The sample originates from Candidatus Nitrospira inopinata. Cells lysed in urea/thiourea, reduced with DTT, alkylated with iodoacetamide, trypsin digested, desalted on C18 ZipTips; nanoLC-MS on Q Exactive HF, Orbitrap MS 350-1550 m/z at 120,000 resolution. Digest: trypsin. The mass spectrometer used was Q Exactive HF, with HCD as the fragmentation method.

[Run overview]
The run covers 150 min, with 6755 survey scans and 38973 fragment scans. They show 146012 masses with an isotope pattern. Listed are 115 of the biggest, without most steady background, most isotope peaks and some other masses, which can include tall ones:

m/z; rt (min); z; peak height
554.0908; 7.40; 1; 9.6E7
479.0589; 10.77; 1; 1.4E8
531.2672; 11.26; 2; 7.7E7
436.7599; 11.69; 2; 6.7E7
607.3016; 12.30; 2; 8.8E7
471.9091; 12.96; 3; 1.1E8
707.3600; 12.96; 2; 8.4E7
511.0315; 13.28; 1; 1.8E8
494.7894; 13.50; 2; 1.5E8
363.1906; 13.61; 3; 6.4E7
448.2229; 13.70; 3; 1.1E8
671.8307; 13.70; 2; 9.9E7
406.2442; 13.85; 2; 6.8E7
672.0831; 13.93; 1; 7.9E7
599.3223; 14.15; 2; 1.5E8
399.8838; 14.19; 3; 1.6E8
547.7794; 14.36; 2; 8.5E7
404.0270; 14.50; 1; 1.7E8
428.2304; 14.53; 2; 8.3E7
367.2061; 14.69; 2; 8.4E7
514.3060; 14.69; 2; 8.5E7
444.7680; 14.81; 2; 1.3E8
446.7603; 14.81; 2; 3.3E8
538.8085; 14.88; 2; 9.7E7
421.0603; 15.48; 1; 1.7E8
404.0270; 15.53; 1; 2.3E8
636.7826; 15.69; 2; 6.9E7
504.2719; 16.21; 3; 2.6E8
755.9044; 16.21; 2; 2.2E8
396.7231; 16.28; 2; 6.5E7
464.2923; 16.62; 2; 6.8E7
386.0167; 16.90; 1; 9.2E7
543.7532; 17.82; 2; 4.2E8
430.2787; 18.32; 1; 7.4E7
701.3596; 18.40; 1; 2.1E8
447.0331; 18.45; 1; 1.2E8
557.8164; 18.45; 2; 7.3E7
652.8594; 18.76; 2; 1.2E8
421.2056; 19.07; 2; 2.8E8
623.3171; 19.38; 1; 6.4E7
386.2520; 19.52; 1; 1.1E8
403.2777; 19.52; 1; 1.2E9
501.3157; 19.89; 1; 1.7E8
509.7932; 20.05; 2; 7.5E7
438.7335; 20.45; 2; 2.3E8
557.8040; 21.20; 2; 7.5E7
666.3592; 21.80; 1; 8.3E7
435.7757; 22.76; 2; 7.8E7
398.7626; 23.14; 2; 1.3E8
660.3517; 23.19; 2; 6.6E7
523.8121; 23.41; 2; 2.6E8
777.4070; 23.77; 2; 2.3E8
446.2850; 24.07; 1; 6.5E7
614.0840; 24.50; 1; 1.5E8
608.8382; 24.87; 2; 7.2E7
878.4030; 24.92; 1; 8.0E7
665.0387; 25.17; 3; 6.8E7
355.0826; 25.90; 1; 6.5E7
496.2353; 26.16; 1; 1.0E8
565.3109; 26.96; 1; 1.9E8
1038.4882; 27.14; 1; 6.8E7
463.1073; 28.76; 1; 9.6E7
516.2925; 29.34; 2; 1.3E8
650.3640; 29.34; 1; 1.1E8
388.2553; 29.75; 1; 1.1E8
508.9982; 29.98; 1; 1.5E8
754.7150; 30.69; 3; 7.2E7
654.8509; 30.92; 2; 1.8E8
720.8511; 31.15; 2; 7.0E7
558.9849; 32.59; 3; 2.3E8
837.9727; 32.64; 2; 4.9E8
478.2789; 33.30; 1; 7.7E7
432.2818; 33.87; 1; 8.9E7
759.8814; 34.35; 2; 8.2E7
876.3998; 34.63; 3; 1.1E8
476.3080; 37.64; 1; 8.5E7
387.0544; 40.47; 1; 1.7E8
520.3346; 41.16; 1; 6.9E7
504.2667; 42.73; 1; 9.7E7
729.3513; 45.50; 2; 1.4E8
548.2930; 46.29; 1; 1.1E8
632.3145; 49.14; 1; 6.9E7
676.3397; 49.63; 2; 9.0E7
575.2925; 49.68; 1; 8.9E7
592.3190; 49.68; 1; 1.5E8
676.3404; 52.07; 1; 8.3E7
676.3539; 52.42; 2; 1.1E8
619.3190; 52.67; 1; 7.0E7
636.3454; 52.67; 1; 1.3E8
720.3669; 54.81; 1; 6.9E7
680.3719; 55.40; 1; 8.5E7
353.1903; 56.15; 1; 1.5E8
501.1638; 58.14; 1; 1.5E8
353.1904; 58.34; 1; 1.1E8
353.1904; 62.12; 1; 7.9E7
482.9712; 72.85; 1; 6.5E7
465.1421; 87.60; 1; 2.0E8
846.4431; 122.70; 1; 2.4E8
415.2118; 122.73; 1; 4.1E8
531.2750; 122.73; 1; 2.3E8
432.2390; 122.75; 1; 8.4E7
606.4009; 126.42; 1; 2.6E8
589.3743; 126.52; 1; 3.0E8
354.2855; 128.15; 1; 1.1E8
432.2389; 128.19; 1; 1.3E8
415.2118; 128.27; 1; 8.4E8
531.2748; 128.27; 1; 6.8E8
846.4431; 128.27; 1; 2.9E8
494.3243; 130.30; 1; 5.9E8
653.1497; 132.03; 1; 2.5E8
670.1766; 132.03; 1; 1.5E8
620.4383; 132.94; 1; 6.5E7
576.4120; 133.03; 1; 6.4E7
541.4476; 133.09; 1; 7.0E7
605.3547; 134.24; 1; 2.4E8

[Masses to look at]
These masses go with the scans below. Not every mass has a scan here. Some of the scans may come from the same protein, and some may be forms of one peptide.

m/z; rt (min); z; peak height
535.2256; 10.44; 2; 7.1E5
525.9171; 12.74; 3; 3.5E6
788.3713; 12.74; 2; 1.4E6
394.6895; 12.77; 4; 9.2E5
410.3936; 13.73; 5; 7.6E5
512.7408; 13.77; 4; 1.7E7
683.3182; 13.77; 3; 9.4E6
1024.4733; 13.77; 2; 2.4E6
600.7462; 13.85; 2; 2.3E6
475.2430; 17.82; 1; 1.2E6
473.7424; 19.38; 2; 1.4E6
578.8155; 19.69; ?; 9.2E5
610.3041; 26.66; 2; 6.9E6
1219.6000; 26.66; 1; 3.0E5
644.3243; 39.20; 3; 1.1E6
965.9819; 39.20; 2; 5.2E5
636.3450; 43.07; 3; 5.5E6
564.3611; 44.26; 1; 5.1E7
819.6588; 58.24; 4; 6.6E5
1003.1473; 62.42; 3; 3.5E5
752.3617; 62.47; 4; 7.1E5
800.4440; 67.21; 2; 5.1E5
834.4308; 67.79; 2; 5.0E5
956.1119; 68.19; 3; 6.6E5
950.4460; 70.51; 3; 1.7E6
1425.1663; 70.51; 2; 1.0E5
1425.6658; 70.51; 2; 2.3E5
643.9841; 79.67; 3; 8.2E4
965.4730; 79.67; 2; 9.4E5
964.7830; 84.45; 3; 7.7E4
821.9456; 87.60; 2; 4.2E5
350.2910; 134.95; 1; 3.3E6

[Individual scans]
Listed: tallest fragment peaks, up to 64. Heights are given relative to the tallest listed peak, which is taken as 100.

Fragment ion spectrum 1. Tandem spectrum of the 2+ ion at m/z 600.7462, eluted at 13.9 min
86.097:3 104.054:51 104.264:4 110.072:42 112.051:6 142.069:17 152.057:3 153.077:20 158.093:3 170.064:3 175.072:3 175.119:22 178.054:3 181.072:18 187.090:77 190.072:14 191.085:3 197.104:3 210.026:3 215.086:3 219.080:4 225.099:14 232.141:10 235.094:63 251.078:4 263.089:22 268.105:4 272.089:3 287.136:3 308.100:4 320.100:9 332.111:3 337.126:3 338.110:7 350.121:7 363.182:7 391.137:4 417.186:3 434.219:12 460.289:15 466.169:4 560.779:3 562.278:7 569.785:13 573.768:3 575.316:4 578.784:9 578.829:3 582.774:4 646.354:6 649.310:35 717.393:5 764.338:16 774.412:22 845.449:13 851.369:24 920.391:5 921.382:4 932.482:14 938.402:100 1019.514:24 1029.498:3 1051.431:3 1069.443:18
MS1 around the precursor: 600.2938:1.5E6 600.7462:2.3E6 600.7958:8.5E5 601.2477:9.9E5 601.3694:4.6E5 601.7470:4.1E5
Annotation:
m/z 104.054: M immonium
m/z 158.093: y1-NH3
m/z 175.072: int(SS)
m/z 175.119: y1
m/z 191.085: int(MS-CO)
m/z 219.080: int(MS)
m/z 232.141: y2
m/z 235.094: a2
m/z 263.089: b2
m/z 287.136: int(SQA)
m/z 332.111: b3-H2O
m/z 350.121: b3
m/z 363.182: y3
m/z 434.219: y4
m/z 562.278: y5
m/z 649.310: y6
m/z 764.338: y7
m/z 851.369: y8
m/z 920.391: y9-H2O
m/z 921.382: y9-NH3
m/z 938.402: y9
m/z 1051.431: y10-H2O
m/z 1069.443: y10
Plausible peptides:
- MMSSDSQAMGR - 99%
From: Urease subunit alpha (ureC, A0A0S4KV95, Candidatus Nitrospira)

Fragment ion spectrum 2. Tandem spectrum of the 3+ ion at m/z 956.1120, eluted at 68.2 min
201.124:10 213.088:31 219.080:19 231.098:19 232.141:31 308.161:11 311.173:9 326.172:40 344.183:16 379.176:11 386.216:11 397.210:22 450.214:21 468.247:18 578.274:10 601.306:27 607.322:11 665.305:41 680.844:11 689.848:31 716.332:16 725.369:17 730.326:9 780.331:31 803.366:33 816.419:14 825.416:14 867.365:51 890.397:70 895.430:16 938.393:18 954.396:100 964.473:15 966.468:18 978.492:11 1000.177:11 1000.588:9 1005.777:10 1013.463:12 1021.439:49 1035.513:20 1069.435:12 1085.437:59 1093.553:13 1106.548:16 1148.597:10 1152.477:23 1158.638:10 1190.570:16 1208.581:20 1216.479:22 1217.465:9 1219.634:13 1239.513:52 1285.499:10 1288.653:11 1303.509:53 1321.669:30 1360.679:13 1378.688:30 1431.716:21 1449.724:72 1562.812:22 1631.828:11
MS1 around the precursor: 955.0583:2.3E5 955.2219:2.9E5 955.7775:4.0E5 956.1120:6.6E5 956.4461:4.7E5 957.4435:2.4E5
Annotation:
m/z 201.124: int(IS)
m/z 213.088: b2-H2O
m/z 219.080: int(SM)
m/z 231.098: b2
m/z 232.141: y2
m/z 326.172: b3-H2O
m/z 344.183: b3
m/z 379.176: y3
m/z 386.216: y4-CH4SO
m/z 397.210: b4-H2O
m/z 450.214: y4
m/z 468.247: b5-H2O
m/z 578.274: y5
m/z 601.306: y6-CH4SO
m/z 665.305: y6
m/z 680.844: b13-H2O 2+
m/z 689.848: b13 2+
m/z 716.332: y7-CH4SO
m/z 725.369: b14 2+
m/z 730.326: b7
m/z 780.331: y7
m/z 803.366: y8-CH4SO
m/z 816.419: b16-H2O 2+
m/z 867.365: y8
m/z 890.397: y9-CH4SO
m/z 954.396: y9
m/z 1021.439: y10-CH4SO
m/z 1085.437: y10
m/z 1093.553: b10
m/z 1152.477: y11-CH4SO
m/z 1190.570: b11-H2O
m/z 1208.581: b11
m/z 1216.479: y11
m/z 1239.513: y12-CH4SO
m/z 1285.499: y12-H2O
m/z 1303.509: y12
m/z 1321.669: b12
m/z 1360.679: b13-H2O
m/z 1378.688: b13
m/z 1431.716: b14-H2O
m/z 1449.724: b14
m/z 1562.812: b15
m/z 1631.828: b16-H2O
Plausible peptides:
- ETIAAEDILHDLGAISMMSSDSQAM[Oxidation]GR isolated at M+1 - 99%
From: Urease subunit alpha (ureC, A0A0S4KV95, Candidatus Nitrospira)

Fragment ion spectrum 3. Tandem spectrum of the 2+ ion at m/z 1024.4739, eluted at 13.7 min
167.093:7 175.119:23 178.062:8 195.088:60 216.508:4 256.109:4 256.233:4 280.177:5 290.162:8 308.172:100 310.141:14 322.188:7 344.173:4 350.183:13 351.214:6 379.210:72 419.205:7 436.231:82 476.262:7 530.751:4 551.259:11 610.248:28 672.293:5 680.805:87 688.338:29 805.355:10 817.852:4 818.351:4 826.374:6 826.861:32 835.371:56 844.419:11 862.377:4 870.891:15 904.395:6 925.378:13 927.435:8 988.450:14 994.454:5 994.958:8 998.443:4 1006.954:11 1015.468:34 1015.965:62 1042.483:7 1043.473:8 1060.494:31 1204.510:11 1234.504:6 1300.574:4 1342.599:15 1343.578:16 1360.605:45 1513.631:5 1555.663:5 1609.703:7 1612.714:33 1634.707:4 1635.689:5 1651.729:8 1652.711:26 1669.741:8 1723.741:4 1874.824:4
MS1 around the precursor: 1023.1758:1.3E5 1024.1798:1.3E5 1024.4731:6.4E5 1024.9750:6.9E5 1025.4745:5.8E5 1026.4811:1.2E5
Annotation:
m/z 167.093: a2
m/z 175.119: y1
m/z 195.088: b2
m/z 280.177: a3
m/z 290.162: b3-H2O
m/z 308.172: b3
m/z 310.141: int(PPD)
m/z 322.188: y2
m/z 351.214: a4
m/z 379.210: b4
m/z 419.205: y3-NH3
m/z 436.231: y3
m/z 476.262: b5
m/z 551.259: y4
m/z 610.248: int(PPDGQD)
m/z 688.338: b7
m/z 826.374: y14-H2O 2+
m/z 826.861: y14-NH3 2+
m/z 835.371: y14 2+
m/z 844.419: y6
m/z 862.377: y15-NH3 2+
m/z 870.891: y15 2+
m/z 927.435: y16 2+
m/z 988.450: b10
m/z 1015.468: precursor-H2O 2+
m/z 1015.965: precursor-NH3 2+
m/z 1042.483: y8-H2O
m/z 1043.473: y8-NH3
m/z 1060.494: y8
m/z 1555.663: y13-NH3
m/z 1612.714: b15
m/z 1651.729: y14-H2O
m/z 1652.711: y14-NH3
m/z 1669.741: y14
m/z 1723.741: y15-NH3
Plausible peptides:
- GHLAPPDGQDSERHDNFR - 99%
From: Urease subunit alpha (ureC, A0A0S4KV95, Candidatus Nitrospira)

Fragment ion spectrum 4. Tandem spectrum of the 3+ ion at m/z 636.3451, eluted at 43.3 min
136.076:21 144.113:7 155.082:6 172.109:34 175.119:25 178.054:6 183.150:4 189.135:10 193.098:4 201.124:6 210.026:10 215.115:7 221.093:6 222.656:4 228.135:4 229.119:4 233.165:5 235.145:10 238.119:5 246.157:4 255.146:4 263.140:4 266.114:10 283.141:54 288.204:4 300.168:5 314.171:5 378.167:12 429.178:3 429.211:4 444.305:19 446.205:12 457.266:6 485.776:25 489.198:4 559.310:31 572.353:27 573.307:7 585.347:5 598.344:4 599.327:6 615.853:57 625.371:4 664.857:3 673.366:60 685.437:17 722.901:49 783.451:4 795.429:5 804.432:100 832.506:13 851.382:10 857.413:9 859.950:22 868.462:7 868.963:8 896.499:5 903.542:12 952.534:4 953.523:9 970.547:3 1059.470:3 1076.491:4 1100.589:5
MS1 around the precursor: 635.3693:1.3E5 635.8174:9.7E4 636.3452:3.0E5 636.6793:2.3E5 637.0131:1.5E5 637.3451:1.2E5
Annotation:
m/z 136.076: Y immonium
m/z 144.113: a1
m/z 155.082: int(GP)
m/z 175.119: y1
m/z 201.124: int(TV)
m/z 222.656: y3 2+
m/z 229.119: int(DL)
m/z 235.145: int(YV-CO)
m/z 263.140: int(YV)
m/z 283.141: b2-NH3
m/z 288.204: y2
m/z 300.168: b2
m/z 378.167: int(YVD)
m/z 444.305: y3
m/z 446.205: b3-NH3
m/z 457.266: y8 2+
m/z 485.776: y9 2+
m/z 559.310: y10 2+
m/z 598.344: y5-H2O
m/z 599.327: y5-NH3
m/z 615.853: y11 2+
m/z 664.857: y12-NH3 2+
m/z 673.366: y12 2+
m/z 722.901: y13 2+
m/z 795.429: y14-H2O 2+
m/z 804.432: y14 2+
m/z 859.950: y15-NH3 2+
m/z 868.462: y15 2+
m/z 868.963: y15 2+ 13C
m/z 896.499: y8-NH3
m/z 952.534: y9-H2O
m/z 953.523: y9-NH3
m/z 970.547: y9
m/z 1100.589: y10-NH3
Plausible peptides:
- K[Carbamyl]QYVDLFGPTVGDRIR - 55%
- [Carbamyl]-KQYVDLFGPTVGDRIR - 35%
The peaks do not settle the modification site.
From: Urease subunit alpha (ureC, A0A0S4KV95, Candidatus Nitrospira)

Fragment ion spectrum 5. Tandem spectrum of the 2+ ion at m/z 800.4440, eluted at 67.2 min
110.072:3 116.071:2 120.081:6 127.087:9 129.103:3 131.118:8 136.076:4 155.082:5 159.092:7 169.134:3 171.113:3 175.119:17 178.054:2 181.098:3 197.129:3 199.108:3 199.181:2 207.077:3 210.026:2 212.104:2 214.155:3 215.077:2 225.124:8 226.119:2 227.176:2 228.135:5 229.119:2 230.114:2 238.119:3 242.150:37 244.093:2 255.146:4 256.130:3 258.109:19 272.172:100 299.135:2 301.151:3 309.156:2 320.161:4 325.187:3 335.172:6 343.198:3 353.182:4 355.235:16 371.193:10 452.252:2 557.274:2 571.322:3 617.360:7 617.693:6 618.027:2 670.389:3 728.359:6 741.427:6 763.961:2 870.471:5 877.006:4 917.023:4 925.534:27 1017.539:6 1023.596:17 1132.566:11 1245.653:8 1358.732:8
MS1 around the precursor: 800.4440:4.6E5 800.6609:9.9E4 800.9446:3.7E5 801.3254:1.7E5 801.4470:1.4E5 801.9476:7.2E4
Annotation:
m/z 120.081: F immonium
m/z 171.113: int(AV)
m/z 175.119: y1
m/z 199.181: int(LL-CO)
m/z 214.155: a2
m/z 225.124: b2-NH3
m/z 227.176: int(LL)
m/z 229.119: int(LD)
m/z 242.150: b2
m/z 255.146: y2-NH3
m/z 272.172: y2
m/z 355.235: b3
m/z 571.322: y5
m/z 670.389: y6
m/z 741.427: y7
m/z 870.471: y8
m/z 1017.539: y9
m/z 1132.566: y10
m/z 1245.653: y11
m/z 1358.732: y12
Plausible peptides:
- IQLLDFEAVLADPR - 99%
From: SGNH hydrolase-type esterase domain-containing protein (NITINOP_2428, A0A0S4KVZ5, Candidatus Nitrospira)

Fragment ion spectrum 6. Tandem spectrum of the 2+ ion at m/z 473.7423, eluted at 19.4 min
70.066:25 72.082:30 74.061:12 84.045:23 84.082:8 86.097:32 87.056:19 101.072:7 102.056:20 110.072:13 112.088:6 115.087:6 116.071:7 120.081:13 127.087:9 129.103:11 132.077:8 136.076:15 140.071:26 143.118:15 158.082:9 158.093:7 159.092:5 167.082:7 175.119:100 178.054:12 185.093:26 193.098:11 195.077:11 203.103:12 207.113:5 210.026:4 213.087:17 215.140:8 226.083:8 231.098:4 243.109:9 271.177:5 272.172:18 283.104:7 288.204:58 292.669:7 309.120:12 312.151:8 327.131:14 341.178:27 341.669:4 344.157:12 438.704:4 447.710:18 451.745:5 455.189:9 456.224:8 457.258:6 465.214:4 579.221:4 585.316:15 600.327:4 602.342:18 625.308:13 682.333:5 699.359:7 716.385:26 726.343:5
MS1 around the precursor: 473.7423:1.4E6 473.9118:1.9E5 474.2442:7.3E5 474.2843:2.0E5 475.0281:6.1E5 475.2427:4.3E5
Annotation:
m/z 74.061: T immonium
m/z 84.045: E-H2O immonium
m/z 86.097: L/I immonium
m/z 87.056: N immonium
m/z 101.072: Q immonium
m/z 102.056: a1
m/z 112.088: R-NH3 immonium
m/z 158.093: y1-NH3
m/z 159.092: W immonium
m/z 175.119: y1
m/z 203.103: a2
m/z 213.087: b2-H2O
m/z 231.098: b2
m/z 243.109: int(NQ)
m/z 271.177: y2-NH3
m/z 288.204: y2
m/z 327.131: b3-H2O
m/z 344.157: int(TNQ)
m/z 455.189: b4-H2O
m/z 457.258: y3-NH3
m/z 585.316: y4-NH3
m/z 602.342: y4
m/z 699.359: y5-NH3
m/z 716.385: y5
Plausible peptides:
- ETNQWIR - 65%
- other - 35%
From: SGNH hydrolase-type esterase domain-containing protein (NITINOP_2428, A0A0S4KVZ5, Candidatus Nitrospira), if the peptide is right

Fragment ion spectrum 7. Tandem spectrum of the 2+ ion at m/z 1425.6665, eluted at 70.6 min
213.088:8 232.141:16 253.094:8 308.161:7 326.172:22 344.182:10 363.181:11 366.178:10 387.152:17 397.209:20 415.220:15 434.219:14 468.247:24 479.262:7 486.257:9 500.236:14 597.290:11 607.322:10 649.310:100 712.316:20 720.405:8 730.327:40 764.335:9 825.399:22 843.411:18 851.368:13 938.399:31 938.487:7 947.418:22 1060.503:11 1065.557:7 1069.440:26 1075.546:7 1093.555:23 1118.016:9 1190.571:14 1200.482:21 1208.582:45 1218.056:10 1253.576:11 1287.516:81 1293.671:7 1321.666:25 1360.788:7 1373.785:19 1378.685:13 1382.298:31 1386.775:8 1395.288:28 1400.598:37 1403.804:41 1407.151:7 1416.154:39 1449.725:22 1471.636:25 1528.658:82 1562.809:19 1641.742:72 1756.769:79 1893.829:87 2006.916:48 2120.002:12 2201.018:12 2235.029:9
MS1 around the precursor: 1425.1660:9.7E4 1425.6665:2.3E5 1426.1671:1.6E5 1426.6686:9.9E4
Annotation:
m/z 213.088: b2-H2O
m/z 232.141: y2
m/z 253.094: int(HD)
m/z 326.172: b3-H2O
m/z 344.182: b3
m/z 363.181: y3
m/z 366.178: int(LHD)
m/z 387.152: int(AAED)
m/z 397.209: b4-H2O
m/z 415.220: b4
m/z 434.219: y4
m/z 468.247: b5-H2O
m/z 479.262: int(DILH)
m/z 486.257: b5
m/z 597.290: b6-H2O
m/z 649.310: y6
m/z 712.316: b7-H2O
m/z 730.327: b7
m/z 764.335: y7
m/z 825.399: b8-H2O
m/z 843.411: b8
m/z 851.368: y8
m/z 938.399: y9
m/z 938.487: b9-H2O
m/z 947.418: y18 2+
m/z 1060.503: y20 2+
m/z 1065.557: a10
m/z 1069.440: y10
m/z 1075.546: b10-H2O
m/z 1093.555: b10
m/z 1118.016: y21 2+
m/z 1190.571: b11-H2O
m/z 1200.482: y11
m/z 1208.582: b11
m/z 1218.056: y23 2+
m/z 1253.576: y24 2+
m/z 1287.516: y12
m/z 1293.671: a12
m/z 1321.666: b12
m/z 1378.685: b13
m/z 1400.598: y13
m/z 1416.154: precursor-H2O 2+
m/z 1449.725: b14
m/z 1471.636: y14
m/z 1528.658: y15
m/z 1562.809: b15
m/z 1641.742: y16
m/z 1756.769: y17
m/z 1893.829: y18
m/z 2006.916: y19
m/z 2120.002: y20
m/z 2201.018: b21
m/z 2235.029: y21
Plausible peptides:
- ETIAAEDILHDLGAISMMSSDSQAMGR isolated at M+1 - 99%
From: Urease subunit alpha (ureC, A0A0S4KV95, Candidatus Nitrospira)

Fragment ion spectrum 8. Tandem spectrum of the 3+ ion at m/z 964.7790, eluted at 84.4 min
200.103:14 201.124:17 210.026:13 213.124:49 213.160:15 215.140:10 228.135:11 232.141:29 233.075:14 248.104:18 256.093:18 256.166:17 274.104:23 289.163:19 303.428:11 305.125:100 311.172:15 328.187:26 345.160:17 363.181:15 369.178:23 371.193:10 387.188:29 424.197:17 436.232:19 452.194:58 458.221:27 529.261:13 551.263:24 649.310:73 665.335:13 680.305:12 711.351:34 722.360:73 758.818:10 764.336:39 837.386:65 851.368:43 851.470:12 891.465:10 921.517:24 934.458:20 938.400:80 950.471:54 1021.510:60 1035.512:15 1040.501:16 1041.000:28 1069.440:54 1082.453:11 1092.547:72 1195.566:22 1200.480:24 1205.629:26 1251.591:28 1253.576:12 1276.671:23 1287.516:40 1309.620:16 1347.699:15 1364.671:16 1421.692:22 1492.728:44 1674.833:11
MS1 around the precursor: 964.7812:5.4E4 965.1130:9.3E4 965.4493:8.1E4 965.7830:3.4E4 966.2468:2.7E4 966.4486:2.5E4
Against scan 1, this peptide measures about 1691.84 Da heavier. The peaks in common include scan 1's y2, y3, y6, y7, y8, y9 and y10.
Annotation:
m/z 232.141: y2
m/z 256.093: b2-H2O
m/z 256.166: int(IAA)
m/z 274.104: b2
m/z 363.181: y3
m/z 369.178: b3-H2O
m/z 387.188: b3
m/z 458.221: b4
m/z 529.261: b5
m/z 649.310: y6
m/z 711.351: b13 2+
m/z 764.336: y7
m/z 851.368: y8
m/z 938.400: y9
m/z 1069.440: y10
m/z 1200.480: y11
m/z 1251.591: b11
m/z 1253.576: y24 2+
m/z 1287.516: y12
m/z 1364.671: b12
m/z 1421.692: b13
m/z 1492.728: b14
m/z 1674.833: b16-H2O
Plausible peptides:
- [Carbamyl]-ETIAAEDILHDLGAISMMSSDSQAMGR - 65%
- other - 35%
From: Urease subunit alpha (ureC, A0A0S4KV95, Candidatus Nitrospira), if the peptide is right

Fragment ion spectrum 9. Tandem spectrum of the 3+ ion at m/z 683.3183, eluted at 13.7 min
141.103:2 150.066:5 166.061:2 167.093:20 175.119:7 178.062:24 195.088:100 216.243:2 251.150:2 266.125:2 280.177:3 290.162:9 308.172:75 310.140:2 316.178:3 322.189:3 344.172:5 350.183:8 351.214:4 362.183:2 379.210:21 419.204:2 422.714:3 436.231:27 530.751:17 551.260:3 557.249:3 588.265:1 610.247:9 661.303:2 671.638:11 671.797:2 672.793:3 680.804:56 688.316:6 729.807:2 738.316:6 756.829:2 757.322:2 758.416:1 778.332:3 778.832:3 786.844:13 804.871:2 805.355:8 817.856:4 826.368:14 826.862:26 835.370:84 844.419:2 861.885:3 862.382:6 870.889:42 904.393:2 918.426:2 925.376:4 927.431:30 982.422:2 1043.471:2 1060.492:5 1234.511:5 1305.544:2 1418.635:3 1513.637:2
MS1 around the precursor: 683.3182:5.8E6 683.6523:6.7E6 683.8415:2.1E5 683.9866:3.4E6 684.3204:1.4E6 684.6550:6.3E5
The same neutral mass as scan 3, in a different charge state and at about the same time. Shared peaks include scan 3's y2, y3, y4, y6, y8, y14 2+, y15 2+ and y16 2+.
Annotation:
m/z 167.093: a2
m/z 175.119: y1
m/z 195.088: b2
m/z 251.150: int(HL)
m/z 280.177: a3
m/z 290.162: b3-H2O
m/z 308.172: b3
m/z 310.140: int(PPD)
m/z 322.189: y2
m/z 351.214: a4
m/z 379.210: b4
m/z 419.204: y3-NH3
m/z 422.714: y6 2+
m/z 436.231: y3
m/z 530.751: y8 2+
m/z 551.260: y4
m/z 588.265: y9 2+
m/z 610.247: int(PPDGQD)
m/z 688.316: y5
m/z 729.807: y12-NH3 2+
m/z 738.316: y12 2+
m/z 778.332: y13-NH3 2+
m/z 778.832: y13-NH3 2+ 13C
m/z 786.844: y13 2+
m/z 826.368: y14-H2O 2+
m/z 826.862: y14-NH3 2+
m/z 835.370: y14 2+
m/z 844.419: y6
m/z 861.885: y15-H2O 2+
m/z 862.382: y15-NH3 2+
m/z 870.889: y15 2+
m/z 918.426: y16-H2O 2+
m/z 927.431: y16 2+
m/z 1043.471: y8-NH3
m/z 1060.492: y8
Plausible peptides:
- GHLAPPDGQDSERHDNFR - 99%
From: Urease subunit alpha (ureC, A0A0S4KV95, Candidatus Nitrospira)

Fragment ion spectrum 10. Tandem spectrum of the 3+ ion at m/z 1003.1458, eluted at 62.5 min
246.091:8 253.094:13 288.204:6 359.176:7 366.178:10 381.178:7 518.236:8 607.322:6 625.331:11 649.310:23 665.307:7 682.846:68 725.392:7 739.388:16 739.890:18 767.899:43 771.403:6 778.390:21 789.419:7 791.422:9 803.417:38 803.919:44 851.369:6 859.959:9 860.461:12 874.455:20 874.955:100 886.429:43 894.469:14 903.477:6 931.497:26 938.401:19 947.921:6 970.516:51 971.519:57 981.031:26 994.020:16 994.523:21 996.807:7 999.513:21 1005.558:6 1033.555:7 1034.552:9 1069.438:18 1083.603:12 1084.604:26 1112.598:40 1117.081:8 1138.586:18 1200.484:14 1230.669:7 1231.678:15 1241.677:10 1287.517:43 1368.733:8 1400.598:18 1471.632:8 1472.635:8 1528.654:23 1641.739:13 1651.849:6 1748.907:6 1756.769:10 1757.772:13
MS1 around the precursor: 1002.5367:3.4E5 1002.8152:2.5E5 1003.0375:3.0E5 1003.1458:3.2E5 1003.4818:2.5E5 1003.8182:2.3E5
Annotation:
m/z 253.094: int(HD)
m/z 366.178: int(LHD)
m/z 625.331: b11 2+
m/z 649.310: y6
m/z 682.846: b12 2+
m/z 739.388: b13 2+
m/z 739.890: b13 2+ 13C
m/z 767.899: b14 2+
m/z 771.403: b7
m/z 803.417: b15 2+
m/z 803.919: b15 2+ 13C
m/z 851.369: y8
m/z 859.959: b16 2+
m/z 860.461: b16 2+ 13C
m/z 886.429: b8
m/z 894.469: b17-H2O 2+
m/z 903.477: b17 2+
m/z 938.401: y9
m/z 971.519: a9
m/z 996.807: precursor-NH3 3+
m/z 999.513: b9
m/z 1069.438: y10
m/z 1084.604: a10
m/z 1112.598: b10
m/z 1200.484: y11
m/z 1287.517: y12
m/z 1400.598: y13
m/z 1471.632: y14
m/z 1472.635: y14 13C
m/z 1528.654: y15
m/z 1641.739: y16
m/z 1756.769: y17
m/z 1757.772: y17 13C
Plausible peptides:
- RETIAAEDILHDLGAISMMSSDSQAMGR isolated at M+2 - 99%
From: Urease subunit alpha (ureC, A0A0S4KV95, Candidatus Nitrospira)

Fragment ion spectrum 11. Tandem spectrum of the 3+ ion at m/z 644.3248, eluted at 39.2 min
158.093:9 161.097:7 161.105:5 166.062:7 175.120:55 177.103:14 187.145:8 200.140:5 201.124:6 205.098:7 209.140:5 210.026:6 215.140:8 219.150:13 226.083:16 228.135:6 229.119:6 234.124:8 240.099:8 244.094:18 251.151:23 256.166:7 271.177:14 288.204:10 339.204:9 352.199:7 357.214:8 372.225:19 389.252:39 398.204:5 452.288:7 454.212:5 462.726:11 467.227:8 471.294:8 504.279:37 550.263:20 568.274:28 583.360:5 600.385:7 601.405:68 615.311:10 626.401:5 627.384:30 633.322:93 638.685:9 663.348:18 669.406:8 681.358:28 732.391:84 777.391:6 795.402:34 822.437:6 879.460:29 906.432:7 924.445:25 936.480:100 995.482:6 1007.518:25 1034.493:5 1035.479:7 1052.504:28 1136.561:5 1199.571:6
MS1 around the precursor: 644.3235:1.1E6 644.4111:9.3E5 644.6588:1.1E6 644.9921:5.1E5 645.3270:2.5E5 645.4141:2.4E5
Annotation:
m/z 158.093: y1-NH3
m/z 175.120: y1
m/z 177.103: int(GF-CO)
m/z 187.145: int(TL-CO)
m/z 200.140: int(LN-CO)
m/z 201.124: int(VE-CO)
m/z 205.098: int(GF)
m/z 215.140: int(TL)
m/z 226.083: int(NE-H2O)
m/z 228.135: int(LN)
m/z 229.119: int(VE)
m/z 244.094: int(NE)
m/z 251.151: b2
m/z 271.177: y2-NH3
m/z 288.204: y2
m/z 352.199: b3
m/z 372.225: y3-NH3
m/z 389.252: y3
m/z 398.204: b7 2+
m/z 454.212: b8-NH3 2+
m/z 462.726: b8 2+
m/z 467.227: b4
m/z 504.279: y4
m/z 550.263: b5-H2O
m/z 568.274: b5
m/z 615.311: y5-H2O
m/z 633.322: y5
m/z 663.348: b6-H2O
m/z 681.358: b6
m/z 732.391: y6
m/z 777.391: b7-H2O
m/z 795.402: b7
m/z 879.460: y7
m/z 906.432: b8-H2O
m/z 924.445: b8
m/z 936.480: y8
m/z 995.482: b9
m/z 1007.518: y9
m/z 1034.493: b10-H2O
m/z 1035.479: b10-NH3
m/z 1052.504: b10
m/z 1136.561: y10
m/z 1199.571: b11
Plausible peptides:
- IHTDTLNEAGFVEDTIR - 99%
From: Urease subunit alpha (ureC, A0A0S4KV95, Candidatus Nitrospira)

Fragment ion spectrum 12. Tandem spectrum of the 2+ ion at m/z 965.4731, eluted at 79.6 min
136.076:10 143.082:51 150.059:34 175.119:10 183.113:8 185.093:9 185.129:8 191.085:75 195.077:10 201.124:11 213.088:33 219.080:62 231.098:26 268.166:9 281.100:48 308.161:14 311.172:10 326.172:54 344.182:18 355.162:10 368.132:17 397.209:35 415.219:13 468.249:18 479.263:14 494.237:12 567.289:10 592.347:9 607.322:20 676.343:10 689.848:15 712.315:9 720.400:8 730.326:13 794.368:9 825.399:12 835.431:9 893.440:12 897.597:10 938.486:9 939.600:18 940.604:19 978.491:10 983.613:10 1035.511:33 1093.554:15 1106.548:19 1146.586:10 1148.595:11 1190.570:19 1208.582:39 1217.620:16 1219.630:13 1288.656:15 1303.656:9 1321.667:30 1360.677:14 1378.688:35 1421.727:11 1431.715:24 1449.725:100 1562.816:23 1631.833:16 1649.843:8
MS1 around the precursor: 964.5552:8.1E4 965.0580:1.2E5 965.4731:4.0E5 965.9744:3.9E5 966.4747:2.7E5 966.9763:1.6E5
Annotation:
m/z 143.082: int(AA)
m/z 150.059: y1
m/z 183.113: int(IS-H2O)
m/z 185.129: int(IA)
m/z 191.085: int(SM-CO)
m/z 201.124: int(IS)
m/z 213.088: b2-H2O
m/z 219.080: int(SM)
m/z 231.098: b2
m/z 281.100: y2
m/z 326.172: b3-H2O
m/z 344.182: b3
m/z 368.132: y3
m/z 397.209: b4-H2O
m/z 415.219: b4
m/z 468.249: b5-H2O
m/z 479.263: int(DILH)
m/z 689.848: b13 2+
m/z 712.315: b7-H2O
m/z 730.326: b7
m/z 825.399: b8-H2O
m/z 938.486: b9-H2O
m/z 1093.554: b10
m/z 1190.570: b11-H2O
m/z 1208.582: b11
m/z 1303.656: b12-H2O
m/z 1321.667: b12
m/z 1360.677: b13-H2O
m/z 1378.688: b13
m/z 1421.727: a14
m/z 1431.715: b14-H2O
m/z 1449.725: b14
m/z 1562.816: b15
m/z 1631.833: b16-H2O
m/z 1649.843: b16
Plausible peptides:
- ETIAAEDILHDLGAISMM - 99%
From: Urease subunit alpha (ureC, A0A0S4KV95, Candidatus Nitrospira)

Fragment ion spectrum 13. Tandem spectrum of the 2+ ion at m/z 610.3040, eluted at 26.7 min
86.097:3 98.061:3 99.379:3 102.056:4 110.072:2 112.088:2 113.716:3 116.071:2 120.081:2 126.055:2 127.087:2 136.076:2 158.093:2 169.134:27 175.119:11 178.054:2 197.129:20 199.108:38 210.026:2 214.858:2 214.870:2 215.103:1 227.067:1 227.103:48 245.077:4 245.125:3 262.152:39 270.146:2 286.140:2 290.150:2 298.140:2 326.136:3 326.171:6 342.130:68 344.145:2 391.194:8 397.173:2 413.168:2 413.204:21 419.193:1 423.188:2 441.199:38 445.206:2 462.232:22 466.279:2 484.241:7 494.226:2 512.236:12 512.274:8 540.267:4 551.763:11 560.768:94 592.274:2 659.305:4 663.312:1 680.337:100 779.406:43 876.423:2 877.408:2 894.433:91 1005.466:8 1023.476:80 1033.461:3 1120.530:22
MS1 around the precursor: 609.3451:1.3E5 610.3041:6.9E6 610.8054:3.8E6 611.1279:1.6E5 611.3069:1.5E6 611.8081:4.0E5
Annotation:
m/z 102.056: E immonium
m/z 112.088: R-NH3 immonium
m/z 120.081: F immonium
m/z 158.093: y1-NH3
m/z 169.134: a2
m/z 175.119: y1
m/z 197.129: b2
m/z 199.108: int(PE-CO)
m/z 215.103: int(DV)
m/z 227.067: int(ED-H2O)
m/z 227.103: int(PE)
m/z 245.077: int(ED)
m/z 245.125: y2-NH3
m/z 262.152: y2
m/z 286.140: int(DVA)
m/z 290.150: int(AFA)
m/z 326.136: int(EDV-H2O)
m/z 326.171: b3
m/z 342.130: int(PED)
m/z 344.145: int(EDV)
m/z 391.194: y3
m/z 413.204: a4
m/z 419.193: int(AFAE)
m/z 423.188: b4-H2O
m/z 441.199: b4
m/z 445.206: y4-NH3
m/z 462.232: y4
m/z 512.236: int(PEDVA)
m/z 512.274: a5
m/z 540.267: b5
m/z 551.763: y10-H2O 2+
m/z 560.768: y10 2+
m/z 592.274: y5-NH3
m/z 659.305: int(PEDVAF)
m/z 663.312: y6-NH3
m/z 680.337: y6
m/z 779.406: y7
m/z 876.423: y8-H2O
m/z 877.408: y8-NH3
m/z 894.433: y8
m/z 1005.466: y9-H2O
m/z 1023.476: y9
m/z 1120.530: y10
Plausible peptides:
- VPEDVAFAESR - 99%
From: Urease subunit alpha (ureC, A0A0S4KV95, Candidatus Nitrospira)

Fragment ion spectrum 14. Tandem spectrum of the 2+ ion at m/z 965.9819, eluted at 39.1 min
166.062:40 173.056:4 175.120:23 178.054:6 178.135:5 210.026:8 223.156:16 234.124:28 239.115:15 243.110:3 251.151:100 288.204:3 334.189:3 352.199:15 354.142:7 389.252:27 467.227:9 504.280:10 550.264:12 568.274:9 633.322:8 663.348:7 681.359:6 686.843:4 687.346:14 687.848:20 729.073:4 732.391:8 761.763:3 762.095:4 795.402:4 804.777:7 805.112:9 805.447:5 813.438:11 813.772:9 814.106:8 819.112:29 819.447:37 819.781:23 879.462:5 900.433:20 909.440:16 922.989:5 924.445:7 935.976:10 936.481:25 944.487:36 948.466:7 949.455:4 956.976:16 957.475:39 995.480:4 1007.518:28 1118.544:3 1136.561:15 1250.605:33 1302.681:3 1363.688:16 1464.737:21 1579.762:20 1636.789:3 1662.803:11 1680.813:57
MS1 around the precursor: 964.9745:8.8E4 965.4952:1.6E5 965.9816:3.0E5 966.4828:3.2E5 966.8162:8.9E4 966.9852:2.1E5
Same neutral mass as scan 11, in a different charge state and at about the same time. The peaks in common include that scan's y3, y4, y5, y6, y7, y8, y9 and y10.
Annotation:
m/z 175.120: y1
m/z 223.156: a2
m/z 239.115: int(HT)
m/z 251.151: b2
m/z 288.204: y2
m/z 334.189: b3-H2O
m/z 352.199: b3
m/z 354.142: int(HTD)
m/z 389.252: y3
m/z 467.227: b4
m/z 504.280: y4
m/z 550.264: b5-H2O
m/z 568.274: b5
m/z 633.322: y5
m/z 663.348: b6-H2O
m/z 681.359: b6
m/z 732.391: y6
m/z 795.402: b7
m/z 879.462: y7
m/z 900.433: y16-H2O 2+
m/z 909.440: y16 2+
m/z 924.445: b8
m/z 936.481: y8
m/z 956.976: precursor-H2O 2+
m/z 957.475: precursor-NH3 2+
m/z 995.480: b9
m/z 1007.518: y9
m/z 1118.544: y10-H2O
m/z 1136.561: y10
m/z 1250.605: y11
m/z 1363.688: y12
m/z 1464.737: y13
m/z 1579.762: y14
m/z 1662.803: y15-H2O
m/z 1680.813: y15
Plausible peptides:
- IHTDTLNEAGFVEDTIR - 99%
From: Urease subunit alpha (ureC, A0A0S4KV95, Candidatus Nitrospira)

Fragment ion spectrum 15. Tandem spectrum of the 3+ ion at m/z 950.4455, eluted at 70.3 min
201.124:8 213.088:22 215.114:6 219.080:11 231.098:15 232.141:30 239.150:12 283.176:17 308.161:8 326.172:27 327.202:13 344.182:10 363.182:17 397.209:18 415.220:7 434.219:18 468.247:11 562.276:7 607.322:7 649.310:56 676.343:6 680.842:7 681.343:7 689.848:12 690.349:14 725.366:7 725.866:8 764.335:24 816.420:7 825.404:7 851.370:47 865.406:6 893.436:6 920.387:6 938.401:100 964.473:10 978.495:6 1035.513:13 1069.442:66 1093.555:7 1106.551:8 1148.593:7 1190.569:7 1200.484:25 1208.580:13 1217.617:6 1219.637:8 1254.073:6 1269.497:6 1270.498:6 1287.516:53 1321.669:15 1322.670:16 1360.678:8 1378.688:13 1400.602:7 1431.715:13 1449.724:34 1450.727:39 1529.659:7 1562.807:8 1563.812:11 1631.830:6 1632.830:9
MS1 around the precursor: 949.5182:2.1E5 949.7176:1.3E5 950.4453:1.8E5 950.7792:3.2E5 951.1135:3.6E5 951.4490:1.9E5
Relative to scan 12, this peptide measures about 919.38 Da heavier. The peaks in common include scan 12's b4, b10, b11, b12, b13, b13 2+, b14 and b15. Shifted by that mass: that scan's y1 to 1069.442 (y10 here), y2 to 1200.484 (y11 here), y3 to 1287.516 (y12 here).
Annotation:
m/z 201.124: int(IS)
m/z 213.088: b2-H2O
m/z 215.114: y2-NH3
m/z 219.080: int(SM)
m/z 231.098: b2
m/z 232.141: y2
m/z 326.172: b3-H2O
m/z 344.182: b3
m/z 363.182: y3
m/z 397.209: b4-H2O
m/z 415.220: b4
m/z 434.219: y4
m/z 468.247: b5-H2O
m/z 562.276: y5
m/z 649.310: y6
m/z 680.842: b13-H2O 2+
m/z 681.343: b13-H2O 2+ 13C
m/z 689.848: b13 2+
m/z 690.349: b13 2+ 13C
m/z 725.366: b14 2+
m/z 725.866: b14 2+ 13C
m/z 764.335: y7
m/z 816.420: b16-H2O 2+
m/z 825.404: b8-H2O
m/z 851.370: y8
m/z 920.387: y9-H2O
m/z 938.401: y9
m/z 1069.442: y10
m/z 1093.555: b10
m/z 1190.569: b11-H2O
m/z 1200.484: y11
m/z 1208.580: b11
m/z 1269.497: y12-H2O
m/z 1270.498: y12-NH3
m/z 1287.516: y12
m/z 1321.669: b12
m/z 1322.670: b12 13C
m/z 1360.678: b13-H2O
m/z 1378.688: b13
m/z 1400.602: y13
m/z 1431.715: b14-H2O
m/z 1449.724: b14
m/z 1450.727: b14 13C
m/z 1562.807: b15
m/z 1563.812: b15 13C
m/z 1631.830: b16-H2O
m/z 1632.830: b16-H2O 13C
Plausible peptides:
- ETIAAEDILHDLGAISMMSSDSQAMGR - 99%
From: Urease subunit alpha (ureC, A0A0S4KV95, Candidatus Nitrospira)

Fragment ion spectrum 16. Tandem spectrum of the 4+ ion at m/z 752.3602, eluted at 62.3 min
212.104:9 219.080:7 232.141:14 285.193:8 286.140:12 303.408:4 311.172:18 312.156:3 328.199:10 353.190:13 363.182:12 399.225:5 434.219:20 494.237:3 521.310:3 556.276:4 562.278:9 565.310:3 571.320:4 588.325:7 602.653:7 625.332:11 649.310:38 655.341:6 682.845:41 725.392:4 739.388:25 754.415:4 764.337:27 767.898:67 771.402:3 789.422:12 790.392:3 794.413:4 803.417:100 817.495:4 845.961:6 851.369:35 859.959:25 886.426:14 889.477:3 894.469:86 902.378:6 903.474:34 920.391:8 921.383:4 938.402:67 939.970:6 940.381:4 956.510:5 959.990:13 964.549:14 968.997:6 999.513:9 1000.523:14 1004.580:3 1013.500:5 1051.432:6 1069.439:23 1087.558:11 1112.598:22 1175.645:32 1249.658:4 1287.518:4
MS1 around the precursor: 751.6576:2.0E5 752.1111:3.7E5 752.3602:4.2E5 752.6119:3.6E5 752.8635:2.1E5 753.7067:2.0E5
Annotation:
m/z 219.080: int(SM)
m/z 232.141: y2
m/z 286.140: int(DLG)
m/z 363.182: y3
m/z 434.219: y4
m/z 562.278: y5
m/z 571.320: b5
m/z 602.653: b17 3+
m/z 625.332: b11 2+
m/z 649.310: y6
m/z 682.845: b12 2+
m/z 739.388: b13 2+
m/z 764.337: y7
m/z 767.898: b14 2+
m/z 771.402: b7
m/z 794.413: b15-H2O 2+
m/z 803.417: b15 2+
m/z 851.369: y8
m/z 859.959: b16 2+
m/z 886.426: b8
m/z 894.469: b17-H2O 2+
m/z 903.474: b17 2+
m/z 920.391: y9-H2O
m/z 921.383: y9-NH3
m/z 938.402: y9
m/z 959.990: b18-H2O 2+
m/z 968.997: b18 2+
m/z 999.513: b9
m/z 1000.523: b9 13C
m/z 1051.432: y10-H2O
m/z 1069.439: y10
m/z 1112.598: b10
m/z 1249.658: b11
m/z 1287.518: y12
Plausible peptides:
- RETIAAEDILHDLGAISMMSSDSQAMGR isolated at M+1 - 99%
From: Urease subunit alpha (ureC, A0A0S4KV95, Candidatus Nitrospira)

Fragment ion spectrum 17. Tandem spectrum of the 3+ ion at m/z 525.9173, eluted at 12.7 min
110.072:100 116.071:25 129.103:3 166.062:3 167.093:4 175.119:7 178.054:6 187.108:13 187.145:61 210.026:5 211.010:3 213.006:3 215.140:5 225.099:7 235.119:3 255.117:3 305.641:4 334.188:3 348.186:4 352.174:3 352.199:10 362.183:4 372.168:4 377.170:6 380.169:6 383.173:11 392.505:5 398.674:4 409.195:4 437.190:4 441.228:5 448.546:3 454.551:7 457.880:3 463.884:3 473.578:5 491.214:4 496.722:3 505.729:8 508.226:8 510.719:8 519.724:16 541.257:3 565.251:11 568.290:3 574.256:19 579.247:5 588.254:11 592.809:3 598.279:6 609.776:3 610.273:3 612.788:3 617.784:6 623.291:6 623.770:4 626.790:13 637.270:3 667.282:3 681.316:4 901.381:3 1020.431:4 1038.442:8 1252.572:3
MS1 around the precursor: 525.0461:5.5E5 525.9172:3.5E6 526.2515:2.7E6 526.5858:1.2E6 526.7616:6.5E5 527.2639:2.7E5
Annotation:
m/z 110.072: H immonium
m/z 116.071: y1
m/z 187.108: y2
m/z 187.145: a2
m/z 215.140: b2
m/z 225.099: int(HS)
m/z 334.188: b3-H2O
m/z 352.199: b3
m/z 362.183: b6 2+
m/z 372.168: int(HSF)
m/z 541.257: b10 2+
m/z 568.290: b5-H2O
m/z 598.279: b12 2+
m/z 617.784: b13-H2O 2+
m/z 623.291: y8
m/z 626.790: b13 2+
m/z 1252.572: b13
Plausible peptides:
- TIHSFHTEGAGGGHAP - 99%
From: Urease subunit alpha (ureC, A0A0S4KV95, Candidatus Nitrospira)

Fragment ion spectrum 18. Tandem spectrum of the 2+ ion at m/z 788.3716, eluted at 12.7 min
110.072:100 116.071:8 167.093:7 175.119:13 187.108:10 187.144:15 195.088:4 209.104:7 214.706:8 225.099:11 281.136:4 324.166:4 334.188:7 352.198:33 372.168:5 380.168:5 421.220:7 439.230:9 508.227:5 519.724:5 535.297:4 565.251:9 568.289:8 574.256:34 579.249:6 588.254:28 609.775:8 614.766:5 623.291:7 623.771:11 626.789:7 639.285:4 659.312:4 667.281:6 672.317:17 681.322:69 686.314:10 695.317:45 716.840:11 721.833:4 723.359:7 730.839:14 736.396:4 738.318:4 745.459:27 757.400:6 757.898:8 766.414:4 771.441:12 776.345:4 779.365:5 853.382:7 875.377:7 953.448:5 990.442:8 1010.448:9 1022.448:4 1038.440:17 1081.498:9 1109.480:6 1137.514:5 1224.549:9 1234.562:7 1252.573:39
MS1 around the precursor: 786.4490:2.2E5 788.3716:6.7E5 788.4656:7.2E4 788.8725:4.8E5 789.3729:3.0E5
Same neutral mass as scan 17, in a different charge state and at about the same time. Recurring here: that scan's b3, b13, b13 2+, y1, y2 and y8.
Annotation:
m/z 110.072: H immonium
m/z 116.071: y1
m/z 167.093: int(GH-CO)
m/z 187.108: y2
m/z 187.144: a2
m/z 195.088: int(GH)
m/z 209.104: int(HA)
m/z 225.099: int(HS)
m/z 324.166: y3
m/z 334.188: b3-H2O
m/z 352.198: b3
m/z 372.168: int(HSF)
m/z 421.220: b4-H2O
m/z 439.230: b4
m/z 568.289: b5-H2O
m/z 623.291: y8
m/z 626.789: b13 2+
m/z 686.314: b14-H2O 2+
m/z 695.317: b14 2+
m/z 721.833: b15-H2O 2+
m/z 723.359: b6
m/z 730.839: b15 2+
m/z 779.365: precursor-H2O 2+
m/z 853.382: y10
m/z 953.448: b8
m/z 990.442: y11
m/z 1137.514: y12
m/z 1224.549: y13
m/z 1234.562: b13-H2O
m/z 1252.573: b13
Plausible peptides:
- TIHSFHTEGAGGGHAP - 99%
From: Urease subunit alpha (ureC, A0A0S4KV95, Candidatus Nitrospira)

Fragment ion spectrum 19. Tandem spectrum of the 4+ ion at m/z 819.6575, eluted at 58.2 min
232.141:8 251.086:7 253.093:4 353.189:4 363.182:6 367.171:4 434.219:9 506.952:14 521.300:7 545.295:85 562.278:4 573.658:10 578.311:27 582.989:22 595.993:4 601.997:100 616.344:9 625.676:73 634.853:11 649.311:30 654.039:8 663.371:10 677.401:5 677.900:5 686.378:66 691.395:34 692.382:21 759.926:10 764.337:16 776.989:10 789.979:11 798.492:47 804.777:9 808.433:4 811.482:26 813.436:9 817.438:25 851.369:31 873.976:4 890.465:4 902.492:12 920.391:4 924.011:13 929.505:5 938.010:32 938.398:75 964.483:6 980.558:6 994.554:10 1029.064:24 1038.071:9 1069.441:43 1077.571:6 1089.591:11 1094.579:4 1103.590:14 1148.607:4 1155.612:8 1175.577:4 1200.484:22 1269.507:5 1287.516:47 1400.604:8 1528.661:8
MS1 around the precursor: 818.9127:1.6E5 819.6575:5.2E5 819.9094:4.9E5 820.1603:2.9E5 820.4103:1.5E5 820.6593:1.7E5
Annotation:
m/z 232.141: y2
m/z 253.093: int(HD)
m/z 363.182: y3
m/z 434.219: y4
m/z 506.952: b13 3+
m/z 545.295: b14 3+
m/z 562.278: y5
m/z 578.311: b10 2+
m/z 582.989: b15 3+
m/z 601.997: b16 3+
m/z 625.676: b17 3+
m/z 634.853: b11 2+
m/z 649.311: y6
m/z 663.371: b18 3+
m/z 691.395: b12 2+
m/z 692.382: b19 3+
m/z 759.926: b13 2+
m/z 764.337: y7
m/z 808.433: b14-H2O 2+
m/z 817.438: b14 2+
m/z 851.369: y8
m/z 873.976: b15 2+
m/z 902.492: b16 2+
m/z 920.391: y9-H2O
m/z 929.505: b17-NH3 2+
m/z 938.010: b17 2+
m/z 938.398: y9
m/z 994.554: b18 2+
m/z 1029.064: b19-H2O 2+
m/z 1038.071: b19 2+
m/z 1069.441: y10
m/z 1094.579: b20-H2O 2+
m/z 1103.590: b20 2+
m/z 1155.612: b10
m/z 1200.484: y11
m/z 1269.507: y12-H2O
m/z 1287.516: y12
m/z 1400.604: y13
m/z 1528.661: y15
Plausible peptides:
- IRRETIAAEDILHDLGAISMMSSDSQAMGR isolated at M+1 - 99%
From: Urease subunit alpha (ureC, A0A0S4KV95, Candidatus Nitrospira)

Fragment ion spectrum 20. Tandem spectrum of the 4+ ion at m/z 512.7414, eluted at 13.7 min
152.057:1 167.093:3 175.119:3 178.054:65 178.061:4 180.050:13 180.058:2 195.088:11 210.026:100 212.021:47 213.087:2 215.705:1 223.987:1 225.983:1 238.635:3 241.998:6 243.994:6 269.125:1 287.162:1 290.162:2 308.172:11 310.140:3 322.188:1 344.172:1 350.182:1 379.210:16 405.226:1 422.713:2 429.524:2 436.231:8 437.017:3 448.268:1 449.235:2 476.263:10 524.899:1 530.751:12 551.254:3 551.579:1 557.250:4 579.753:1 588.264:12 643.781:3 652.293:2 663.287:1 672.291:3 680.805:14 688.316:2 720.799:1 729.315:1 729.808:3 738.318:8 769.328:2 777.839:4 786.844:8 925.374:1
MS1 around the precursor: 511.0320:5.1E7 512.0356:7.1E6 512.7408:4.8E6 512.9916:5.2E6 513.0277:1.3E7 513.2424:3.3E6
Same neutral mass as scan 3, in a different charge state and at about the same time. Recurring here: scan 3's b2, b3, b4, b5, y1, y2, y3 and y4.
Annotation:
m/z 167.093: a2
m/z 175.119: y1
m/z 195.088: b2
m/z 238.635: b5 2+
m/z 287.162: b6 2+
m/z 290.162: b3-H2O
m/z 308.172: b3
m/z 310.140: int(PPD)
m/z 322.188: y2
m/z 379.210: b4
m/z 422.713: y6 2+
m/z 436.231: y3
m/z 448.268: a5
m/z 476.263: b5
m/z 524.899: y13 3+
m/z 530.751: y8 2+
m/z 551.254: y4
m/z 557.250: y14 3+
m/z 579.753: y9-NH3 2+
m/z 588.264: y9 2+
m/z 643.781: y10-NH3 2+
m/z 652.293: y10 2+
m/z 688.316: y5
m/z 729.315: y12-H2O 2+
m/z 729.808: y12-NH3 2+
m/z 738.318: y12 2+
m/z 777.839: y13-H2O 2+
m/z 786.844: y13 2+
Plausible peptides:
- GHLAPPDGQDSERHDNFR - 99%
From: Urease subunit alpha (ureC, A0A0S4KV95, Candidatus Nitrospira)

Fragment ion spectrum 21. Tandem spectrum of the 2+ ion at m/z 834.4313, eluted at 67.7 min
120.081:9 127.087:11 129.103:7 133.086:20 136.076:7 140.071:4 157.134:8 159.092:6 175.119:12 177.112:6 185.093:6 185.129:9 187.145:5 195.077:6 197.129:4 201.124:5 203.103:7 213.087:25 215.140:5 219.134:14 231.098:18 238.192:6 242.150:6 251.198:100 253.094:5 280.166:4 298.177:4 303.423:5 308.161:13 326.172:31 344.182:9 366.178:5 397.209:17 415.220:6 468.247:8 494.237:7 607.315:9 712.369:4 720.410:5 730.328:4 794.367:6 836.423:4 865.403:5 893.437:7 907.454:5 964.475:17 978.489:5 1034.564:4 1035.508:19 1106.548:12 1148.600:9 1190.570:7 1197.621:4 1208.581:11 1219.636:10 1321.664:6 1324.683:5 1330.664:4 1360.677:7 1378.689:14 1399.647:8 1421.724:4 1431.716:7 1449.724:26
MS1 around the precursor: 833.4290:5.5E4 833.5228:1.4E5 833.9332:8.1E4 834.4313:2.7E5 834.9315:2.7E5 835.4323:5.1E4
Compared with scan 12, this peptide measures about 262.08 Da lighter. Recurring here: scan 12's b2, b3, b4, b7, b11, b12, b13 and b14.
Annotation:
m/z 201.124: y2-H2O
m/z 203.103: a2
m/z 213.087: b2-H2O
m/z 219.134: y2
m/z 231.098: b2
m/z 242.150: int(LGA)
m/z 326.172: b3-H2O
m/z 344.182: b3
m/z 366.178: int(LHD)
m/z 397.209: b4-H2O
m/z 415.220: b4
m/z 468.247: b5-H2O
m/z 712.369: y7
m/z 730.328: b7
m/z 1190.570: b11-H2O
m/z 1208.581: b11
m/z 1321.664: b12
m/z 1324.683: y13
m/z 1360.677: b13-H2O
m/z 1378.689: b13
m/z 1421.724: a14
m/z 1431.716: b14-H2O
m/z 1449.724: b14
Plausible peptides:
- ETIAAEDILHDLGAIS - 99%
From: Urease subunit alpha (ureC, A0A0S4KV95, Candidatus Nitrospira)

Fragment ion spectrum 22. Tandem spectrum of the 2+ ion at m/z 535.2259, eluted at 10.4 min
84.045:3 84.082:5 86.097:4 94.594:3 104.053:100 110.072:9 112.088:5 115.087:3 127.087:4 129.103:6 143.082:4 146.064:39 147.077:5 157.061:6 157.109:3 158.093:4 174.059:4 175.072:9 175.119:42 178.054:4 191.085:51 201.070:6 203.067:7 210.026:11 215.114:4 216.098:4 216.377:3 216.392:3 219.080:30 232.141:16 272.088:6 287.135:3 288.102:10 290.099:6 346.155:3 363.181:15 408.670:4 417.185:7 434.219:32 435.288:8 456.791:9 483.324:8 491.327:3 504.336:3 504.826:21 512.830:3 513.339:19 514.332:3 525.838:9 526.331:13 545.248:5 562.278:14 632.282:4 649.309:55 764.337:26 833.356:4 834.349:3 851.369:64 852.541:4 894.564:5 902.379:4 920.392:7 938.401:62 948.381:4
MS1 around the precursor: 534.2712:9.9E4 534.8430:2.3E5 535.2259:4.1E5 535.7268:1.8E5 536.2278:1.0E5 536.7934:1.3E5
Compared with scan 1, the neutral mass is about 131.04 Da lighter. Recurring here: scan 1's y2, y3, y4, y5, y6, y7, y8 and y9. Moved by the same mass: scan 1's b3 to 219.080 (b2 here).
Annotation:
m/z 84.045: Q-NH3 immonium
m/z 104.053: M immonium
m/z 112.088: R-NH3 immonium
m/z 147.077: int(SS-CO)
m/z 157.061: int(SS-H2O)
m/z 157.109: y1-H2O
m/z 158.093: y1-NH3
m/z 175.072: int(SS)
m/z 175.119: y1
m/z 191.085: a2
m/z 201.070: b2-H2O
m/z 203.067: int(SD)
m/z 215.114: y2-NH3
m/z 216.098: int(SQ)
m/z 219.080: b2
m/z 232.141: y2
m/z 272.088: int(SSD-H2O)
m/z 287.135: int(SQA)
m/z 288.102: b3-H2O
m/z 290.099: int(SSD)
m/z 346.155: y3-NH3
m/z 363.181: y3
m/z 434.219: y4
m/z 545.248: y5-NH3
m/z 562.278: y5
m/z 632.282: y6-NH3
m/z 649.309: y6
m/z 764.337: y7
m/z 833.356: y8-H2O
m/z 834.349: y8-NH3
m/z 851.369: y8
m/z 920.392: y9-H2O
m/z 938.401: y9
Plausible peptides:
- MSSDSQAMGR - 99%
From: Urease subunit alpha (ureC, A0A0S4KV95, Candidatus Nitrospira)

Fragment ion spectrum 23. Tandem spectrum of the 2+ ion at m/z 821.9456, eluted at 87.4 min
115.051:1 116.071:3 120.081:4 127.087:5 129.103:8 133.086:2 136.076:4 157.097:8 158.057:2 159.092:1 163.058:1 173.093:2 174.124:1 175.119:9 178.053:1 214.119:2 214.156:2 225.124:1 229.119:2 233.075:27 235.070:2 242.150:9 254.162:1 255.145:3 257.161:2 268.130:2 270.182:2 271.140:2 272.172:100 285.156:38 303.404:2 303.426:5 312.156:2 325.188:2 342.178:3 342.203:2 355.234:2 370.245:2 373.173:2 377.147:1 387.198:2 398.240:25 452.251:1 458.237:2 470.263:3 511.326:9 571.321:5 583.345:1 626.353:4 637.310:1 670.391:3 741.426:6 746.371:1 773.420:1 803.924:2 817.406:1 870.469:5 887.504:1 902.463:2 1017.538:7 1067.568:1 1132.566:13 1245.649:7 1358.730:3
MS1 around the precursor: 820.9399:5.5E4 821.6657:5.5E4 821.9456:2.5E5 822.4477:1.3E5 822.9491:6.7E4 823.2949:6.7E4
Relative to scan 5, this peptide measures about 43.00 Da heavier. Recurring here: scan 5's y5, y6, y7, y8, y9, y10, y11 and y12. Moved by the same mass: that scan's b2 to 285.156, b3 to 398.240.
Annotation:
m/z 120.081: F immonium
m/z 129.103: a1
m/z 157.097: b1
m/z 175.119: y1
m/z 214.156: int(QL-CO)
m/z 229.119: int(LD)
m/z 242.150: int(QL)
m/z 254.162: y2-H2O
m/z 255.145: y2-NH3
m/z 257.161: a2
m/z 268.130: b2-NH3
m/z 272.172: y2
m/z 285.156: b2
m/z 342.203: int(LLD)
m/z 355.234: int(QLL)
m/z 370.245: a3
m/z 387.198: y3
m/z 398.240: b3
m/z 458.237: y4
m/z 470.263: int(QLLD)
m/z 511.326: b4
m/z 571.321: y5
m/z 626.353: b5
m/z 670.391: y6
m/z 741.426: y7
m/z 773.420: b6
m/z 870.469: y8
m/z 902.463: b7
m/z 1017.538: y9
m/z 1132.566: y10
m/z 1245.649: y11
m/z 1358.730: y12
Plausible peptides:
- [Carbamyl]-IQLLDFEAVLADPR - 90%
From: SGNH hydrolase-type esterase domain-containing protein (NITINOP_2428, A0A0S4KVZ5, Candidatus Nitrospira)

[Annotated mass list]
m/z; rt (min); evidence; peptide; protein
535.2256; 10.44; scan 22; MSSDSQAMGR; ureC
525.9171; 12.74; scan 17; TIHSFHTEGAGGGHAP; ureC
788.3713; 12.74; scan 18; TIHSFHTEGAGGGHAP; ureC
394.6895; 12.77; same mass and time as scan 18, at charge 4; TIHSFHTEGAGGGHAP; ureC
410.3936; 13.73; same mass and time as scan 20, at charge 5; GHLAPPDGQDSERHDNFR; ureC
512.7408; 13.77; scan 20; GHLAPPDGQDSERHDNFR; ureC
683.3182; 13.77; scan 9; GHLAPPDGQDSERHDNFR; ureC
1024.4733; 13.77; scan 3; GHLAPPDGQDSERHDNFR; ureC
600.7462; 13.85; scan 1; MMSSDSQAMGR; ureC
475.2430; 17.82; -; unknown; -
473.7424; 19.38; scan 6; ETNQWIR (uncertain); SGNH hydrolase-type esterase domain-containing protein (A0A0S4KVZ5), if the peptide is right
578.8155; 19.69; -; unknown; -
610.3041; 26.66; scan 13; VPEDVAFAESR; ureC
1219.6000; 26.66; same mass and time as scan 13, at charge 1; VPEDVAFAESR; ureC
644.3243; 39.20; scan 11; IHTDTLNEAGFVEDTIR; ureC
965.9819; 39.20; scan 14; IHTDTLNEAGFVEDTIR; ureC
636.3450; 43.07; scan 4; K[Carbamyl]QYVDLFGPTVGDRIR (site uncertain); ureC
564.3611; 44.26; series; likely a PEG-type polymer or detergent, one of a series 44.026 Da apart in neutral mass; -
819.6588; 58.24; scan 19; IRRETIAAEDILHDLGAISMMSSDSQAMGR isolated at M+1; ureC
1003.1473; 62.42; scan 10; RETIAAEDILHDLGAISMMSSDSQAMGR isolated at M+2; ureC
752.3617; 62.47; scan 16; RETIAAEDILHDLGAISMMSSDSQAMGR isolated at M+1; ureC
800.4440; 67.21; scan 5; IQLLDFEAVLADPR; SGNH hydrolase-type esterase domain-containing protein (A0A0S4KVZ5)
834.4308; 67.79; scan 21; ETIAAEDILHDLGAIS; ureC
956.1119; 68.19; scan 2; ETIAAEDILHDLGAISMMSSDSQAM[Oxidation]GR isolated at M+1; ureC
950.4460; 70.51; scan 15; ETIAAEDILHDLGAISMMSSDSQAMGR; ureC
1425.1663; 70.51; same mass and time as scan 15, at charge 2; ETIAAEDILHDLGAISMMSSDSQAMGR; ureC
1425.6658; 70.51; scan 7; ETIAAEDILHDLGAISMMSSDSQAMGR isolated at M+1; ureC
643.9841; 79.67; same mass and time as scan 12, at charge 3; ETIAAEDILHDLGAISMM; ureC
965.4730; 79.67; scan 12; ETIAAEDILHDLGAISMM; ureC
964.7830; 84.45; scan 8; [Carbamyl]-ETIAAEDILHDLGAISMMSSDSQAMGR (uncertain); ureC, if the peptide is right
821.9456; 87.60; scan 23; [Carbamyl]-IQLLDFEAVLADPR; SGNH hydrolase-type esterase domain-containing protein (A0A0S4KVZ5)
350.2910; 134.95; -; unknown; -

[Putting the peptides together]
- Scans 1, 2, 3, 4, 7, 9, 10, 11, 12, 13, 14, 15, 16, 17, 18, 19, 20, 21 and 22: 12 peptides of Urease subunit alpha (ureC, A0A0S4KV95, Candidatus Nitrospira). These scans cover residues 6-21, 248-264, 270-285, 329-369 and 389-406 of its 574 residues. Scan 8 may belong here too.